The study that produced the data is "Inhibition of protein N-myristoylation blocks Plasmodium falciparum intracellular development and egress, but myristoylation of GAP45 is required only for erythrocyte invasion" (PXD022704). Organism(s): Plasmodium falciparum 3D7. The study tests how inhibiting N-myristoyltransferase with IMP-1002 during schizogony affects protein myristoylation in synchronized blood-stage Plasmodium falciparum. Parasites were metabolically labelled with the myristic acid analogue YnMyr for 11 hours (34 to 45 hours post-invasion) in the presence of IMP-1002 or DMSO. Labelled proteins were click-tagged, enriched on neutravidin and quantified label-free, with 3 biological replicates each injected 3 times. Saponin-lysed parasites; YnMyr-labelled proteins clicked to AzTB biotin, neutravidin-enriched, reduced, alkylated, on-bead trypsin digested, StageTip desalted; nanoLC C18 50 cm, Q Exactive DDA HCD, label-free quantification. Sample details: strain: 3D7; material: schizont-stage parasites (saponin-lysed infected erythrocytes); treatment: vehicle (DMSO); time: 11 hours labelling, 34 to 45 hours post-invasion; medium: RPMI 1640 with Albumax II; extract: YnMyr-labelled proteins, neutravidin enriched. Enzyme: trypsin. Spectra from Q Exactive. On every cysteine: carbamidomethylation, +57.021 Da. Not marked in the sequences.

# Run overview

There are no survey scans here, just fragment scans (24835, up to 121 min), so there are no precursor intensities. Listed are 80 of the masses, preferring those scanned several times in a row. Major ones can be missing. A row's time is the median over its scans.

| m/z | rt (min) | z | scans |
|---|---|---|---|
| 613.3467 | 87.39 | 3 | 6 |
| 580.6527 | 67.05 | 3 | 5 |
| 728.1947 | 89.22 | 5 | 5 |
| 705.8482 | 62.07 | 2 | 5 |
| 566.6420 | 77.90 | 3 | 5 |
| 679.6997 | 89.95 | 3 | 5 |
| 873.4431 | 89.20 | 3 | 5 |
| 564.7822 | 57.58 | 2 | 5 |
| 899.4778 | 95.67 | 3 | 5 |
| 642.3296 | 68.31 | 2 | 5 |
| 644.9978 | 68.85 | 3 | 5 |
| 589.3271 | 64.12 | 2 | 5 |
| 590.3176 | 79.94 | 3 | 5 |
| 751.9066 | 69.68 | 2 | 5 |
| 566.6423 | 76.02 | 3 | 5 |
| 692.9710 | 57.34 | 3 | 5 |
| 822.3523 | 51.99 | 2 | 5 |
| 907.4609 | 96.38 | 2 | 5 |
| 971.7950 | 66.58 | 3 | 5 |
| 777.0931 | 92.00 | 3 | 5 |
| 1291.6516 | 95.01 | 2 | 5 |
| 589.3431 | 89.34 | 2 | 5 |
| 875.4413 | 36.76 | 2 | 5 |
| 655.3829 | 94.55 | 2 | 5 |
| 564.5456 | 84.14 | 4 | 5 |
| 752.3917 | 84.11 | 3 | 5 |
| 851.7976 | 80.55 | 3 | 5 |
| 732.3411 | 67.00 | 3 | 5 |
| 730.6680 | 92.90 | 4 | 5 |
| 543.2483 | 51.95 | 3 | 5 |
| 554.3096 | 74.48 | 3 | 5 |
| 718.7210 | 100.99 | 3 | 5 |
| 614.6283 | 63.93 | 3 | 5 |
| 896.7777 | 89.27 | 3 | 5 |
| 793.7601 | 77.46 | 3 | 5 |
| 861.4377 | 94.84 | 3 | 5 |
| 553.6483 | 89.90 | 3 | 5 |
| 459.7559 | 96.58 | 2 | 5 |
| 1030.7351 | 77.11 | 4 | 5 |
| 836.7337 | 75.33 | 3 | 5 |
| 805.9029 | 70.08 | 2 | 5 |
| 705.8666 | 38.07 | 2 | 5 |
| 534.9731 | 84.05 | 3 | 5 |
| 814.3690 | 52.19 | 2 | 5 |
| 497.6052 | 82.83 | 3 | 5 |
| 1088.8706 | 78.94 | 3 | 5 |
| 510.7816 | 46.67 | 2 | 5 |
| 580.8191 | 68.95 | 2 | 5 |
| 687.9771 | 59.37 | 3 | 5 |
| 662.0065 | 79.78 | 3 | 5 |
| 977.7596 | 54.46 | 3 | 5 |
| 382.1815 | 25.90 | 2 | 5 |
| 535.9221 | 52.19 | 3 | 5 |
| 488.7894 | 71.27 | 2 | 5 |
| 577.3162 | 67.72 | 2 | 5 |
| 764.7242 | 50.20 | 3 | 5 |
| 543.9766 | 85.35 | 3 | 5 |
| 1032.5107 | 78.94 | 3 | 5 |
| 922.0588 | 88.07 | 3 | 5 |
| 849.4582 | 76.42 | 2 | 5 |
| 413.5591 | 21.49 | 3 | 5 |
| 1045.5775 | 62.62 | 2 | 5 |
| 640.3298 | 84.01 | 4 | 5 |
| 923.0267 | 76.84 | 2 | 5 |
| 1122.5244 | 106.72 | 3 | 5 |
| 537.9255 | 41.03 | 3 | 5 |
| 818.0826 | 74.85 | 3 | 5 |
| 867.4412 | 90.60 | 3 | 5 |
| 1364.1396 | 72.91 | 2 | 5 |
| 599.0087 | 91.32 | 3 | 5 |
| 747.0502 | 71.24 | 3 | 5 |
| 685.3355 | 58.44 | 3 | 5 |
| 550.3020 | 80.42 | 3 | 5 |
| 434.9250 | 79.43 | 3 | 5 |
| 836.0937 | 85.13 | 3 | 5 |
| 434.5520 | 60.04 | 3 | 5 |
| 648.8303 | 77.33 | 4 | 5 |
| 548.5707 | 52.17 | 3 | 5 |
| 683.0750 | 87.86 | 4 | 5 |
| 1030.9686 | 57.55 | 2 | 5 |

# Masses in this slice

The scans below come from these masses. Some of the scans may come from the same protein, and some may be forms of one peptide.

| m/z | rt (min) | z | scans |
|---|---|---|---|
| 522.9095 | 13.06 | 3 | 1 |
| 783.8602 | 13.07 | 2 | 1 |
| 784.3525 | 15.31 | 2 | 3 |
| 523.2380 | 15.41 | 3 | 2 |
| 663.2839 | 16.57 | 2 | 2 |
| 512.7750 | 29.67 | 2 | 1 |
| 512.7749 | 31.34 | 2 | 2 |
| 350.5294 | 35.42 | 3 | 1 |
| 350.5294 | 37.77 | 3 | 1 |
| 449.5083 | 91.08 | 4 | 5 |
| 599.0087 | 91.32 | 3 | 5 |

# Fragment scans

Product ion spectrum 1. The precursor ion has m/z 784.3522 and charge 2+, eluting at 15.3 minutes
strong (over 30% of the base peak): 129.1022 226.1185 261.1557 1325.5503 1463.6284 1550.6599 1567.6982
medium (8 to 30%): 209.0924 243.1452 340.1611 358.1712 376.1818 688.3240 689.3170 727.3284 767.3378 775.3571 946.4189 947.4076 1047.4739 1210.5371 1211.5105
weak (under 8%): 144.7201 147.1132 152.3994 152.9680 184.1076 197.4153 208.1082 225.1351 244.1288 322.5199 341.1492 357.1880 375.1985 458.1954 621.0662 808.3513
First choice: NKN[Deamidated]YTGNSPSENNK - 0.55; alternatively NKNYTGN[Deamidated]SPSENNK - 0.40
From: Merozoite surface protein 1 (MSP1, Q8I0U8)
Fragment matches (best match): {"y1-H2O": 129.1022, "y1": 147.1132, "b2-H2O": 225.1351, "b2-NH3": 226.1185, "b2": 243.1452, "y2-NH3": 244.1288, "y2": 261.1557, "b3-H2O": 340.1611, "b3-NH3": 341.1492, "y3-H2O": 357.1880, "b3": 358.1712, "y3": 375.1985, "y6": 688.3240, "y13++": 727.3284, "y7": 775.3571, "y9": 946.4189, "y10": 1047.4739, "y11": 1210.5371, "y12": 1325.5503, "precursor": 1567.6982}

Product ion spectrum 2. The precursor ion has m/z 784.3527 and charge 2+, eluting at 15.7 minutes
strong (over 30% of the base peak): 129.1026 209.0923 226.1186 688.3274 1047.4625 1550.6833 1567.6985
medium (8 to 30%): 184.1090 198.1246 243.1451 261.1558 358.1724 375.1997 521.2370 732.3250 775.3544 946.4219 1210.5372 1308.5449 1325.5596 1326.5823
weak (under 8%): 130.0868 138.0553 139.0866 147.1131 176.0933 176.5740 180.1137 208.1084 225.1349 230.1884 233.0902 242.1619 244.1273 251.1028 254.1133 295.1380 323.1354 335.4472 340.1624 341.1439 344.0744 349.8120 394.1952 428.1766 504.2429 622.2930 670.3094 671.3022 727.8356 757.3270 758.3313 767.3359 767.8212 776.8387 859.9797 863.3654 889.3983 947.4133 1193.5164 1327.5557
First choice: NKN[Deamidated]YTGNSPSENNK - 0.99
From: Merozoite surface protein 1 (MSP1, Q8I0U8)
Fragment matches: {"y1-H2O": 129.1026, "y1-NH3": 130.0868, "y1": 147.1131, "b2-H2O": 225.1349, "b2-NH3": 226.1186, "b2": 243.1451, "y2-NH3": 244.1273, "y2": 261.1558, "b3-H2O": 340.1624, "b3-NH3": 341.1439, "b3": 358.1724, "y3": 375.1997, "internal-PSEN": 428.1766, "y4": 504.2429, "b4": 521.2370, "y6-H2O": 670.3094, "y6-NH3": 671.3022, "y6": 688.3274, "y7-NH3": 758.3313, "y7": 775.3544, "y8": 889.3983, "y9": 946.4219, "y10": 1047.4625, "b11": 1193.5164, "y11": 1210.5372, "y12-NH3": 1308.5449, "y12": 1325.5596, "precursor": 1567.6985}

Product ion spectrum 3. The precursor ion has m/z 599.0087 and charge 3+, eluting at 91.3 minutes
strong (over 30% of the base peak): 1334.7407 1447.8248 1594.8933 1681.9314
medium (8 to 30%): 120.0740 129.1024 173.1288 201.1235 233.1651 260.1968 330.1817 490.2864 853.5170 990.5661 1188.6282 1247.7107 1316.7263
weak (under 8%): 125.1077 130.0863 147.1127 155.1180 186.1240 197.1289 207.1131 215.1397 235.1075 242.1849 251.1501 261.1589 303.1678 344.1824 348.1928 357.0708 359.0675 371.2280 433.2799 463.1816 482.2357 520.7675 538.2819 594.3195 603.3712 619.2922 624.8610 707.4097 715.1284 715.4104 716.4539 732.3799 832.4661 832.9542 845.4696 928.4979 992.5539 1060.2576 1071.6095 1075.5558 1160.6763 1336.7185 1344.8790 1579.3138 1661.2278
First choice: LSFLSSGLHHLITELK - 0.99
From: Merozoite surface protein 1 (MSP1, Q8I0U8)
Fragment matches: {"y1-H2O": 129.1024, "y1-NH3": 130.0863, "y1": 147.1127, "a2": 173.1288, "internal-IT-H2O": 197.1289, "b2": 201.1235, "internal-SF-CO": 207.1131, "internal-IT": 215.1397, "internal-FL-CO": 233.1651, "internal-SF": 235.1075, "y2-H2O": 242.1849, "internal-LH": 251.1501, "y2": 260.1968, "internal-FL": 261.1589, "b3-H2O": 330.1817, "internal-ITE": 344.1824, "b3": 348.1928, "y3-H2O": 371.2280, "y4": 490.2864, "y5": 603.3712, "y13-H2O++": 715.4104, "y6": 716.4539, "y15-H2O++": 832.4661, "y15-NH3++": 832.9542, "y7": 853.5170, "y8": 990.5661, "y10": 1160.6763, "y11": 1247.7107, "y12-H2O": 1316.7263, "y12": 1334.7407, "y13": 1447.8248, "y14": 1594.8933, "y15": 1681.9314}

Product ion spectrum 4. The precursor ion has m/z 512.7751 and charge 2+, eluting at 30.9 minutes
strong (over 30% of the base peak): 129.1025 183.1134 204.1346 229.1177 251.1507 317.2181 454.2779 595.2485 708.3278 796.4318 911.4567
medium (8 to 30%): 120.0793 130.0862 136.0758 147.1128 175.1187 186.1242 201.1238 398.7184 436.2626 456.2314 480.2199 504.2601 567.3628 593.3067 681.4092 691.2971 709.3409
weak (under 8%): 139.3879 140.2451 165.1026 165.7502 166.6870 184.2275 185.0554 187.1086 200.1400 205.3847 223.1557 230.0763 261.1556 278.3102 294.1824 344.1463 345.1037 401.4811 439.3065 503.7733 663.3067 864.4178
First choice: LN[Deamidated]DNLHLGK - 0.99
From: Merozoite surface protein 1 (MSP1, Q8I0U8)
Fragment matches: {"y1-H2O": 129.1025, "y1-NH3": 130.0862, "y1": 147.1128, "y2-H2O": 186.1242, "y2-NH3": 187.1086, "a2": 201.1238, "y2": 204.1346, "internal-LH-CO": 223.1557, "b2": 229.1177, "internal-DN": 230.0763, "internal-LH": 251.1507, "y3": 317.2181, "b3": 344.1463, "internal-N[Deamidated]DN": 345.1037, "y7++": 398.7184, "y4": 454.2779, "y8++": 456.2314, "internal-DNLH": 480.2199, "precursor-H2O++": 503.7733, "precursor-NH3++": 504.2601, "y5": 567.3628, "y6": 681.4092, "b6-NH3": 691.2971, "b6": 708.3278, "y7": 796.4318, "y8": 911.4567}

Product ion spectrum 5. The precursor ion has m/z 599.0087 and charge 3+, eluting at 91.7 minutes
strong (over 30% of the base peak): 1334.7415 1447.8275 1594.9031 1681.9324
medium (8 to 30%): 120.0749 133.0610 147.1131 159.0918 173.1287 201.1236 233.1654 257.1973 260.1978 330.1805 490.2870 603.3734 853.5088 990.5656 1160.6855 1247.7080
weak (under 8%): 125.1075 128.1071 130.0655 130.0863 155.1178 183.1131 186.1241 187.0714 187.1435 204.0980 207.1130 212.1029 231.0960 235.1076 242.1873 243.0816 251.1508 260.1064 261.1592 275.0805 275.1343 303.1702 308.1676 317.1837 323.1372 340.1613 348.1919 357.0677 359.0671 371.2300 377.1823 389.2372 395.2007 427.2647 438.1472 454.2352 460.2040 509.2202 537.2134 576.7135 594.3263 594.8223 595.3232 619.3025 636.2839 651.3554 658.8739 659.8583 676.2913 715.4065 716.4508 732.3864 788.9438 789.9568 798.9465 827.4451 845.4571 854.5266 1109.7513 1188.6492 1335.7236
Same precursor as scan 3 and at about the same time. Recurring here: scan 3's y7, y8, y10, y11, y12, y13, y14 and y15.
First choice: LSFLSSGLHHLITELK - 0.99
From: Merozoite surface protein 1 (MSP1, Q8I0U8)
Fragment matches: {"y1-NH3": 130.0863, "y1": 147.1131, "a2": 173.1287, "b2-H2O": 183.1131, "b2": 201.1236, "internal-SF-CO": 207.1130, "internal-TE": 231.0960, "internal-FL-CO": 233.1654, "internal-SF": 235.1076, "y2-H2O": 242.1873, "internal-LH": 251.1508, "y2": 260.1978, "internal-FL": 261.1592, "b3-H2O": 330.1805, "b3": 348.1919, "y3-H2O": 371.2300, "y3": 389.2372, "internal-SGLH": 395.2007, "y7++": 427.2647, "y4": 490.2870, "y5": 603.3734, "y12-H2O++": 658.8739, "y13-H2O++": 715.4065, "y6": 716.4508, "y14-H2O++": 788.9438, "y7": 853.5088, "y8": 990.5656, "y10": 1160.6855, "y11": 1247.7080, "y12": 1334.7415, "y13": 1447.8275, "y14": 1594.9031, "y15": 1681.9324}

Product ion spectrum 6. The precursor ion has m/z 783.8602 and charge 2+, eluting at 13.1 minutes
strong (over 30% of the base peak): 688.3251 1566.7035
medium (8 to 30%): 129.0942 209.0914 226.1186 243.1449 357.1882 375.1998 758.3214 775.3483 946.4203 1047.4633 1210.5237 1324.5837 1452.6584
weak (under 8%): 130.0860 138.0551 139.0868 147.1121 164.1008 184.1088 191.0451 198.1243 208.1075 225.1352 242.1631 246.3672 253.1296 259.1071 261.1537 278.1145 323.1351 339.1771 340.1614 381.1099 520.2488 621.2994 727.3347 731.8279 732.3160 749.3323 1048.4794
Relative to scan 2, the neutral mass is about 0.99 Da lighter. The peaks in common include that scan's y1, y2, y3, y6, y7, y9, y10 and y11. Moved by the same mass: scan 2's b3 to 357.1882, b4 to 520.2488, y12 to 1324.5837.
First choice: NKNYTGNSPSENNK - 0.99
From: Merozoite surface protein 1 (MSP1, Q8I0U8)
Fragment matches: {"y1-NH3": 130.0860, "y1": 147.1121, "b2-H2O": 225.1352, "b2-NH3": 226.1186, "b2": 243.1449, "y2": 261.1537, "internal-NY": 278.1145, "b3-H2O": 339.1771, "b3-NH3": 340.1614, "b3": 357.1882, "y3": 375.1998, "b4": 520.2488, "b5": 621.2994, "y6": 688.3251, "y7-NH3": 758.3214, "y7": 775.3483, "y9": 946.4203, "y10": 1047.4633, "y11": 1210.5237, "y12": 1324.5837, "y13": 1452.6584, "precursor": 1566.7035}

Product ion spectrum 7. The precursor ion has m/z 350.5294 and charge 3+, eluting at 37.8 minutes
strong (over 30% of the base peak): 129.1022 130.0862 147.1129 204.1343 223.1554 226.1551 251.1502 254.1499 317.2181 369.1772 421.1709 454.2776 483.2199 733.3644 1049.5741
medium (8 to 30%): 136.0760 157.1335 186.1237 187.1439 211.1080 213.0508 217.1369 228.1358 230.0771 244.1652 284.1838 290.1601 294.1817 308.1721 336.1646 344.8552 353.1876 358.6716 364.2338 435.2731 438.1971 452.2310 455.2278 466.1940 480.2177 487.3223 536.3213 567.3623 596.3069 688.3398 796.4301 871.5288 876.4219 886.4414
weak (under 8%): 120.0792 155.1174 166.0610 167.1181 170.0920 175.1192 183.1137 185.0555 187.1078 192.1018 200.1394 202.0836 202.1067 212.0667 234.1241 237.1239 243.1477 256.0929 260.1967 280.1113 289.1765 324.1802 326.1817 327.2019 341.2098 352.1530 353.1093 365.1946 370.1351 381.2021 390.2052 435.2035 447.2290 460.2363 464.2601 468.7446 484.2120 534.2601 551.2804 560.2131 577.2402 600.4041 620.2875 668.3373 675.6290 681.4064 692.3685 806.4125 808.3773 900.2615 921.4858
Against scan 4, this peptide measures about 25.03 Da heavier. Shared peaks include scan 4's y1, y2, y3, y4, y5, y6 and y7. Shifted by that mass: that scan's b2 to 254.1499, b3 to 369.1772, b6 to 733.3644.
First choice: [Delta:H(2)C(2)]-LNDNLHLGK - 0.85; alternatively something unlisted - 0.15
From: Merozoite surface protein 1 (MSP1, Q8I0U8)
Fragment matches: {"y1-H2O": 129.1022, "y1-NH3": 130.0862, "y1": 147.1129, "y2-H2O": 186.1237, "y2-NH3": 187.1078, "internal-NL-CO": 200.1394, "internal-ND-CO": 202.0836, "y2": 204.1343, "internal-LH-CO": 223.1554, "a2": 226.1551, "internal-NL": 228.1358, "internal-ND": 230.0771, "b2-NH3": 237.1239, "internal-LH": 251.1502, "b2": 254.1499, "y5++": 284.1838, "internal-HLG": 308.1721, "y3": 317.2181, "y6++": 341.2098, "precursor-NH3+++": 344.8552, "b3-NH3": 352.1530, "b6-NH3++": 358.6716, "internal-LHL": 364.2338, "internal-NLH": 365.1946, "b3": 369.1772, "y7-NH3++": 390.2052, "y8-NH3++": 447.2290, "y4": 454.2776, "a4": 455.2278, "b4-NH3": 466.1940, "internal-DNLH": 480.2177, "b4": 483.2199, "y5": 567.3623, "b5": 596.3069, "y6": 681.4064, "b6": 733.3644, "y7": 796.4301, "b8-NH3": 886.4414, "precursor": 1049.5741}

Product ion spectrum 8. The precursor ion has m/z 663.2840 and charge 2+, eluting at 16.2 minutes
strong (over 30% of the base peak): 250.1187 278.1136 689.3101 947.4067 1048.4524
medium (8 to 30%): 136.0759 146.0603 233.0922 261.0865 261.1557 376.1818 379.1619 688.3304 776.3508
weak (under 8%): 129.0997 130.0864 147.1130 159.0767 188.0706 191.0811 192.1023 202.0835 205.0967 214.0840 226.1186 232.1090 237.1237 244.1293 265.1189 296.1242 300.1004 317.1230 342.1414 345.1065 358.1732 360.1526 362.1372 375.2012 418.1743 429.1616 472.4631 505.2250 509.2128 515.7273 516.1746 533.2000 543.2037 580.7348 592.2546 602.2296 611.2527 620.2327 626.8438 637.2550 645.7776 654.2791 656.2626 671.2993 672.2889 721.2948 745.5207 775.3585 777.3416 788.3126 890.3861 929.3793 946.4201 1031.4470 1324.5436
First choice: NYTGNSPSEN[Deamidated]NK - 0.85; alternatively NYTGNSPSENN[Deamidated]K - 0.15
From: Merozoite surface protein 1 (MSP1, Q8I0U8)
Fragment matches (best match): {"y1-NH3": 130.0864, "immonium Y": 136.0759, "y1": 147.1130, "internal-TG": 159.0767, "internal-NS": 202.0835, "internal-YT-CO": 237.1237, "y2-NH3": 244.1293, "a2": 250.1187, "b2-NH3": 261.0865, "y2": 261.1557, "internal-YT": 265.1189, "b2": 278.1136, "y3-H2O": 358.1732, "internal-TGNS": 360.1526, "b3-NH3": 362.1372, "y3": 376.1818, "b3": 379.1619, "b4-H2O": 418.1743, "internal-PSEN[Deamidated]": 429.1616, "y4": 505.2250, "y10-H2O++": 515.7273, "b5-NH3": 533.2000, "internal-PSEN[Deamidated]N": 543.2037, "y5": 592.2546, "b6-NH3": 620.2327, "b6": 637.2550, "precursor-H2O++": 654.2791, "y6-H2O": 671.2993, "y6-NH3": 672.2889, "y6": 689.3101, "y8": 890.3861, "y9": 947.4067, "y10": 1048.4524}

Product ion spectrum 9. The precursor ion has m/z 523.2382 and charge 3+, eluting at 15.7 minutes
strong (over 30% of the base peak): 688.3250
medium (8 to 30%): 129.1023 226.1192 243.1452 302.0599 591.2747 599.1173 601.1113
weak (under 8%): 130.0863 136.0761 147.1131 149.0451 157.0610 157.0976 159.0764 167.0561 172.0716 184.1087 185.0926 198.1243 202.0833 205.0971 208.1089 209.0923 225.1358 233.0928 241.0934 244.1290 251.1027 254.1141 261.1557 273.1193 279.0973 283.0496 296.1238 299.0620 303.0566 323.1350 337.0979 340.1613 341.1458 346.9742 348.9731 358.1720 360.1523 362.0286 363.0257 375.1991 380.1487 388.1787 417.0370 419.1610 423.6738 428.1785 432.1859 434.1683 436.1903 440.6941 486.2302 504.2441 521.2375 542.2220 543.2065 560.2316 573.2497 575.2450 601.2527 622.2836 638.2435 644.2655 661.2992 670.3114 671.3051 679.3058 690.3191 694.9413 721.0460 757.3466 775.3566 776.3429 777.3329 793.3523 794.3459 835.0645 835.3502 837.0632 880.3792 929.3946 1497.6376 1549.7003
The same neutral mass as scan 2, in a different charge state and at about the same time. The peaks in common include scan 2's b3, b4, y1, y2, y3, y4, y6 and y7.
First choice: NKN[Deamidated]YTGNSPSENNK - 0.90; alternatively N[Deamidated]KNYTGNSPSENNK - 0.05
From: Merozoite surface protein 1 (MSP1, Q8I0U8)
Fragment matches (best match): {"y1-H2O": 129.1023, "y1-NH3": 130.0863, "immonium Y": 136.0761, "y1": 147.1131, "internal-SP-CO": 157.0976, "internal-TG": 159.0764, "internal-GN": 172.0716, "internal-SP": 185.0926, "internal-NS": 202.0833, "b2-H2O": 225.1358, "b2-NH3": 226.1192, "b2": 243.1452, "y2-NH3": 244.1290, "internal-N[Deamidated]Y-CO": 251.1027, "y2": 261.1557, "internal-TGN": 273.1193, "internal-N[Deamidated]Y": 279.0973, "b3-NH3": 341.1458, "b3": 358.1720, "internal-TGNS": 360.1523, "y3": 375.1991, "internal-N[Deamidated]YT": 380.1487, "y7++": 388.1787, "internal-PSEN": 428.1785, "b8++": 440.6941, "y4-H2O": 486.2302, "y4": 504.2441, "b4": 521.2375, "internal-PSENN": 542.2220, "y5": 591.2747, "b5": 622.2836, "b6-H2O": 661.2992, "y6-H2O": 670.3114, "y6-NH3": 671.3051, "b6": 679.3058, "y6": 688.3250, "y7-H2O": 757.3466, "y7": 775.3566, "b7": 793.3523, "b8": 880.3792, "y9-NH3": 929.3946}

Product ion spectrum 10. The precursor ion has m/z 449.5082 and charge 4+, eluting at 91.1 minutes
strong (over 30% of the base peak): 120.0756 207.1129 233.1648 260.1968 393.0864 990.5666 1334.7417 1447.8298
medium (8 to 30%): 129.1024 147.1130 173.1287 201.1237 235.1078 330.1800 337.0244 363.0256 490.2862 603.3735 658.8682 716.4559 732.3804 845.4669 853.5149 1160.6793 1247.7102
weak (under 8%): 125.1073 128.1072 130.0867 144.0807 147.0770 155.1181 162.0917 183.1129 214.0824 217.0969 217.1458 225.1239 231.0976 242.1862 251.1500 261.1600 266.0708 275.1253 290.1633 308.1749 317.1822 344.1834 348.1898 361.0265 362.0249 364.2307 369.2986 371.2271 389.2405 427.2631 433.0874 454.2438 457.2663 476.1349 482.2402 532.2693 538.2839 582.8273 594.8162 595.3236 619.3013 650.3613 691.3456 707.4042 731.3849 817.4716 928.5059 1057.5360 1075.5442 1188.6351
The same neutral mass as scan 3, at another charge and at about the same time. Recurring here: scan 3's y5, y6, y7, y8, y10, y11, y12 and y13.
First choice: LSFLSSGLHHLITELK - 0.99
From: Merozoite surface protein 1 (MSP1, Q8I0U8)
Fragment matches: {"y1-H2O": 129.1024, "y1-NH3": 130.0867, "y1": 147.1130, "a2": 173.1287, "b2-H2O": 183.1129, "b2": 201.1237, "internal-SF-CO": 207.1129, "internal-SF-H2O": 217.0969, "internal-TE": 231.0976, "internal-FL-CO": 233.1648, "internal-SF": 235.1078, "y2-H2O": 242.1862, "internal-LH": 251.1500, "y2": 260.1968, "internal-FL": 261.1600, "internal-HH": 275.1253, "b3-H2O": 330.1800, "internal-ITE": 344.1834, "b3": 348.1898, "y3-H2O": 371.2271, "y3": 389.2405, "y7++": 427.2631, "internal-LITE": 457.2663, "y4": 490.2862, "y5": 603.3735, "y12-H2O++": 658.8682, "y6": 716.4559, "y7": 853.5149, "y8": 990.5666, "y10": 1160.6793, "y11": 1247.7102, "y12": 1334.7417, "y13": 1447.8298}

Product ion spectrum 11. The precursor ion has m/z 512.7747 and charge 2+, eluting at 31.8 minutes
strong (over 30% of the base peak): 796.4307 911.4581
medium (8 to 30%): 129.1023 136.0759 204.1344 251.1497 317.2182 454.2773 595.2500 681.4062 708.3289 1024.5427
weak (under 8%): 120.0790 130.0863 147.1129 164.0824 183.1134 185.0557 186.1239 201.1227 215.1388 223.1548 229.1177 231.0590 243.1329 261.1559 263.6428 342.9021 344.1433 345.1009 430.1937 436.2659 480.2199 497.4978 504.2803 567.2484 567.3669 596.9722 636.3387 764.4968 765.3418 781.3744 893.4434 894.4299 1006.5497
The same precursor as scan 4. Shared peaks include that scan's y1, y2, y3, y4, y5, y6, y7 and y8.
First choice: LN[Deamidated]DNLHLGK - 0.99
From: Merozoite surface protein 1 (MSP1, Q8I0U8)
Fragment matches: {"y1-H2O": 129.1023, "y1-NH3": 130.0863, "y1": 147.1129, "y2-H2O": 186.1239, "a2": 201.1227, "y2": 204.1344, "internal-LH-CO": 223.1548, "b2": 229.1177, "internal-N[Deamidated]D": 231.0590, "internal-LH": 251.1497, "y3": 317.2182, "b3": 344.1433, "y4-H2O": 436.2659, "y4": 454.2773, "internal-DNLH": 480.2199, "y5": 567.3669, "y6": 681.4062, "b6": 708.3289, "y7": 796.4307, "y8-H2O": 893.4434, "y8-NH3": 894.4299, "y8": 911.4581, "precursor": 1024.5427}

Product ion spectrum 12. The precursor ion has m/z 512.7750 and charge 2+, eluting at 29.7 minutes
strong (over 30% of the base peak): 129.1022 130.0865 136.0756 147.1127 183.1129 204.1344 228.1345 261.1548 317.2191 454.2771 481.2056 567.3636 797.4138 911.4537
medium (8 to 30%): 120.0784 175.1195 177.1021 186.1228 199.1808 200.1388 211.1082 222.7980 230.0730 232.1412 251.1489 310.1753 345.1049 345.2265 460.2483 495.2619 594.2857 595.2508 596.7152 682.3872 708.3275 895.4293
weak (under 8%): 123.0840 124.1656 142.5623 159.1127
Same precursor as scan 4. A modification may sit on another residue here, which would move the fragments between the two sites. Recurring here: scan 4's b6, y1, y2, y3, y4, y5 and y8.
First choice: LNDN[Deamidated]LHLGK - 0.99
From: Merozoite surface protein 1 (MSP1, Q8I0U8)
Fragment matches: {"y1-H2O": 129.1022, "y1-NH3": 130.0865, "y1": 147.1127, "y2-H2O": 186.1228, "a2": 200.1388, "y2": 204.1344, "b2-NH3": 211.1082, "b2": 228.1345, "internal-LH": 251.1489, "y3": 317.2191, "internal-NDN[Deamidated]": 345.1049, "y4": 454.2771, "internal-DN[Deamidated]LH": 481.2056, "y5": 567.3636, "y6": 682.3872, "b6": 708.3275, "y7": 797.4138, "y8": 911.4537}

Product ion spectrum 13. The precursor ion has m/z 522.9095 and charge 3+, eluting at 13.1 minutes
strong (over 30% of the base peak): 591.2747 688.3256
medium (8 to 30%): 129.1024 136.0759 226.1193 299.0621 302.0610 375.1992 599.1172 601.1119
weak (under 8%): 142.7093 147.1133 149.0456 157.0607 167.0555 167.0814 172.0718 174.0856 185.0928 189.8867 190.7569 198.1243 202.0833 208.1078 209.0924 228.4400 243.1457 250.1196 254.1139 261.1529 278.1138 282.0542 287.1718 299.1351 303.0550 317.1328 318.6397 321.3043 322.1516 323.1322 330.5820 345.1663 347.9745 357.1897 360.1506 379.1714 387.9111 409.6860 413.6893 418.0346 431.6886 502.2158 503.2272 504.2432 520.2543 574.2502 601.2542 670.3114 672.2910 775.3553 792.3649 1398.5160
Same neutral mass as scan 6, in a different charge state and at about the same time. Shared peaks include scan 6's b2, b3, b4, y1, y2, y3, y6 and y7.
First choice: NKNYTGNSPSENNK - 0.99
From: Merozoite surface protein 1 (MSP1, Q8I0U8)
Fragment matches: {"y1-H2O": 129.1024, "immonium Y": 136.0759, "y1": 147.1133, "internal-SP-H2O": 167.0814, "internal-GN": 172.0718, "internal-SP": 185.0928, "internal-NS": 202.0833, "b2-NH3": 226.1193, "b2": 243.1457, "internal-NY-CO": 250.1196, "y2": 261.1529, "internal-NY": 278.1138, "internal-NSP": 299.1351, "b3": 357.1897, "internal-TGNS": 360.1506, "y3": 375.1992, "b8-NH3++": 431.6886, "b4-NH3": 503.2272, "y4": 504.2432, "b4": 520.2543, "y5-NH3": 574.2502, "y5": 591.2747, "y6-H2O": 670.3114, "y6": 688.3256, "y7": 775.3553, "b7": 792.3649}

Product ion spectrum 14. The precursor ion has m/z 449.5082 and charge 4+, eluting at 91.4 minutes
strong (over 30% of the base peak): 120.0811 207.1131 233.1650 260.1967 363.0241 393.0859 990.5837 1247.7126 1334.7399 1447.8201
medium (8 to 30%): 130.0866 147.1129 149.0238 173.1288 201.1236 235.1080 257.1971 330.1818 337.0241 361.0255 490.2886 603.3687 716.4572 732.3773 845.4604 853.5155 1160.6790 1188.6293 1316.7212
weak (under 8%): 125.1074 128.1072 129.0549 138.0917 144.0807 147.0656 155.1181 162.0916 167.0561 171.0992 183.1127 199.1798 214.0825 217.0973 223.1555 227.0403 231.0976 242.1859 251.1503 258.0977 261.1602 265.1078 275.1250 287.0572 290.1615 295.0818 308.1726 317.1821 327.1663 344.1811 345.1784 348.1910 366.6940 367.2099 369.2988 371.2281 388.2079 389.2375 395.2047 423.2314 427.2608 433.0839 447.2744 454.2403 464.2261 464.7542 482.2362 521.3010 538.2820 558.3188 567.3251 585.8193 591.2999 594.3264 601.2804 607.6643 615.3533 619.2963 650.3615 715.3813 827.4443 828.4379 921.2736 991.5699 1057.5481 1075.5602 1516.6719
The same precursor as scan 10 and at about the same time. Shared peaks include that scan's y6, y7, y7++, y8, y10, y11, y12 and y13.
First choice: LSFLSSGLHHLITELK - 0.99
From: Merozoite surface protein 1 (MSP1, Q8I0U8)
Fragment matches: {"immonium F": 120.0811, "y1-NH3": 130.0866, "y1": 147.1129, "a2": 173.1288, "b2-H2O": 183.1127, "b2": 201.1236, "internal-SF-CO": 207.1131, "internal-SF-H2O": 217.0973, "internal-LH-CO": 223.1555, "internal-TE": 231.0976, "internal-FL-CO": 233.1650, "internal-SF": 235.1080, "y2-H2O": 242.1859, "internal-LH": 251.1503, "y2": 260.1967, "internal-FL": 261.1602, "internal-HH": 275.1250, "internal-GLH": 308.1726, "b3-H2O": 330.1818, "internal-ITE": 344.1811, "internal-LSSG": 345.1784, "b3": 348.1910, "y3-H2O": 371.2281, "internal-LHH": 388.2079, "y3": 389.2375, "internal-SGLH": 395.2047, "y7++": 427.2608, "y4": 490.2886, "y5": 603.3687, "y11-H2O++": 615.3533, "y6": 716.4572, "y7": 853.5155, "y8": 990.5837, "y10": 1160.6790, "y11": 1247.7126, "y12-H2O": 1316.7212, "y12": 1334.7399, "y13": 1447.8201}

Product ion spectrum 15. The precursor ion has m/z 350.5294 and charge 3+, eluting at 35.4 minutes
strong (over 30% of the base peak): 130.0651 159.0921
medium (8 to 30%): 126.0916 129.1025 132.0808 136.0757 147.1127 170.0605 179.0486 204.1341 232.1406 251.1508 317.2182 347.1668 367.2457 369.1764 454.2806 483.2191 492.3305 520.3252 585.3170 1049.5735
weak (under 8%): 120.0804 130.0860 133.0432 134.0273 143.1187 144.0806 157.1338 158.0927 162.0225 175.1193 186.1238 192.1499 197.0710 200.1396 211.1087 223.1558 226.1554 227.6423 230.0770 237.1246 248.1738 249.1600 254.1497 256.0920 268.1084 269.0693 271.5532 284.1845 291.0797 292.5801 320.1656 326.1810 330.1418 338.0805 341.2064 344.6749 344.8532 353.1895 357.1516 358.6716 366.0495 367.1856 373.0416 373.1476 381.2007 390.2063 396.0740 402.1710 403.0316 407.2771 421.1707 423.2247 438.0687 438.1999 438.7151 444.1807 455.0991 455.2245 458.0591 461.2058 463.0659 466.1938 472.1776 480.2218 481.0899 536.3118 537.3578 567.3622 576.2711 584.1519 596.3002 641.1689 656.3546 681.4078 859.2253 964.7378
Same precursor as scan 7, but 2 min earlier. The peaks in common include that scan's y1, y2, y3, y4, y5, y5++, y6 and y6++.
First choice: [Delta:H(2)C(2)]-LNDNLHLGK - 0.90
From: Merozoite surface protein 1 (MSP1, Q8I0U8)
Fragment matches: {"y1-H2O": 129.1025, "y1-NH3": 130.0860, "y1": 147.1127, "y2-H2O": 186.1238, "y2": 204.1341, "a2": 226.1554, "y4++": 227.6423, "b2-NH3": 237.1246, "b2": 254.1497, "y5++": 284.1845, "y3": 317.2182, "y6++": 341.2064, "precursor-NH3+++": 344.8532, "b6-NH3++": 358.6716, "b6++": 367.1856, "b3": 369.1764, "y7-NH3++": 390.2063, "y4": 454.2806, "a4": 455.2245, "b4-NH3": 466.1938, "internal-DNLH": 480.2218, "b4": 483.2191, "y5": 567.3622, "b5": 596.3002, "y6": 681.4078, "precursor": 1049.5735}

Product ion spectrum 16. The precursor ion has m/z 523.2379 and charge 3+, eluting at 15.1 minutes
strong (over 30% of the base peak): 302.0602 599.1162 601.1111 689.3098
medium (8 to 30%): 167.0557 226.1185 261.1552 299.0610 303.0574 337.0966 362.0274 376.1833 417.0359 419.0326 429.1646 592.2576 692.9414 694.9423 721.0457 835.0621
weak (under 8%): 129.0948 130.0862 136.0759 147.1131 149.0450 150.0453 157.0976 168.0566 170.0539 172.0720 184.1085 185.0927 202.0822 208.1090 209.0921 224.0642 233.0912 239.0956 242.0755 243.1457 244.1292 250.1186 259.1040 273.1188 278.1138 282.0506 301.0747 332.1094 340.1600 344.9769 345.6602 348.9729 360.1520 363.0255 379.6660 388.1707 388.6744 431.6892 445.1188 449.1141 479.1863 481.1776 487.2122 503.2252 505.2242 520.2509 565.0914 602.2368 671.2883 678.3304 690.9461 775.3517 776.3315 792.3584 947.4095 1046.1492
The same precursor as scan 9. A modification may sit on another residue here, which would move the fragments between the two sites. Recurring here: scan 9's b2, y1 and y2.
First choice: NKNYTGNSPSEN[Deamidated]NK - 0.95
From: Merozoite surface protein 1 (MSP1, Q8I0U8)
Fragment matches: {"y1-NH3": 130.0862, "immonium Y": 136.0759, "y1": 147.1131, "b2-NH3": 226.1185, "b2": 243.1457, "y2-NH3": 244.1292, "internal-GNS": 259.1040, "y2": 261.1552, "internal-TGN": 273.1188, "internal-SEN[Deamidated]": 332.1094, "b3-NH3": 340.1600, "internal-TGNS": 360.1520, "y3": 376.1833, "y7-H2O++": 379.6660, "b7-NH3++": 388.1707, "y7++": 388.6744, "internal-PSEN[Deamidated]": 429.1646, "b8-NH3++": 431.6892, "y4-H2O": 487.2122, "b4-NH3": 503.2252, "y4": 505.2242, "b4": 520.2509, "y5": 592.2576, "b6": 678.3304, "y6": 689.3098, "y7": 776.3315, "b7": 792.3584, "y9": 947.4095}

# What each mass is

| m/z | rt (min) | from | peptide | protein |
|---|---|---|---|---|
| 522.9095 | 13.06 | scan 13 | NKNYTGNSPSENNK | MSP1 |
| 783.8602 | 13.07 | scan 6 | NKNYTGNSPSENNK | MSP1 |
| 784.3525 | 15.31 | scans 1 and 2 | NKN[Deamidated]YTGNSPSENNK | MSP1 |
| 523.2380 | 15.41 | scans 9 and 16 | NKNYTGNSPSEN[Deamidated]NK | MSP1 |
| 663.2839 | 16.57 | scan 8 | NYTGNSPSEN[Deamidated]NK (site uncertain) | MSP1 |
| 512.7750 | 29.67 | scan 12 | LNDN[Deamidated]LHLGK | MSP1 |
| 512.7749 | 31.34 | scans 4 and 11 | LN[Deamidated]DNLHLGK | MSP1 |
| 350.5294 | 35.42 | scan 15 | [Delta:H(2)C(2)]-LNDNLHLGK | MSP1 |
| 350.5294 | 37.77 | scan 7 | [Delta:H(2)C(2)]-LNDNLHLGK | MSP1 |
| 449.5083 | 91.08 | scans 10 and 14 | LSFLSSGLHHLITELK | MSP1 |
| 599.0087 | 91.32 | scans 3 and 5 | LSFLSSGLHHLITELK | MSP1 |

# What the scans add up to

- Scans 1, 2, 3, 4, 5, 6, 7, 8, 9, 10, 11, 12, 13, 14, 15 and 16: 4 peptides of Merozoite surface protein 1 (MSP1, Q8I0U8). These scans cover residues 1182-1190, 1193-1208 and 1213-1226 of its 1720 residues.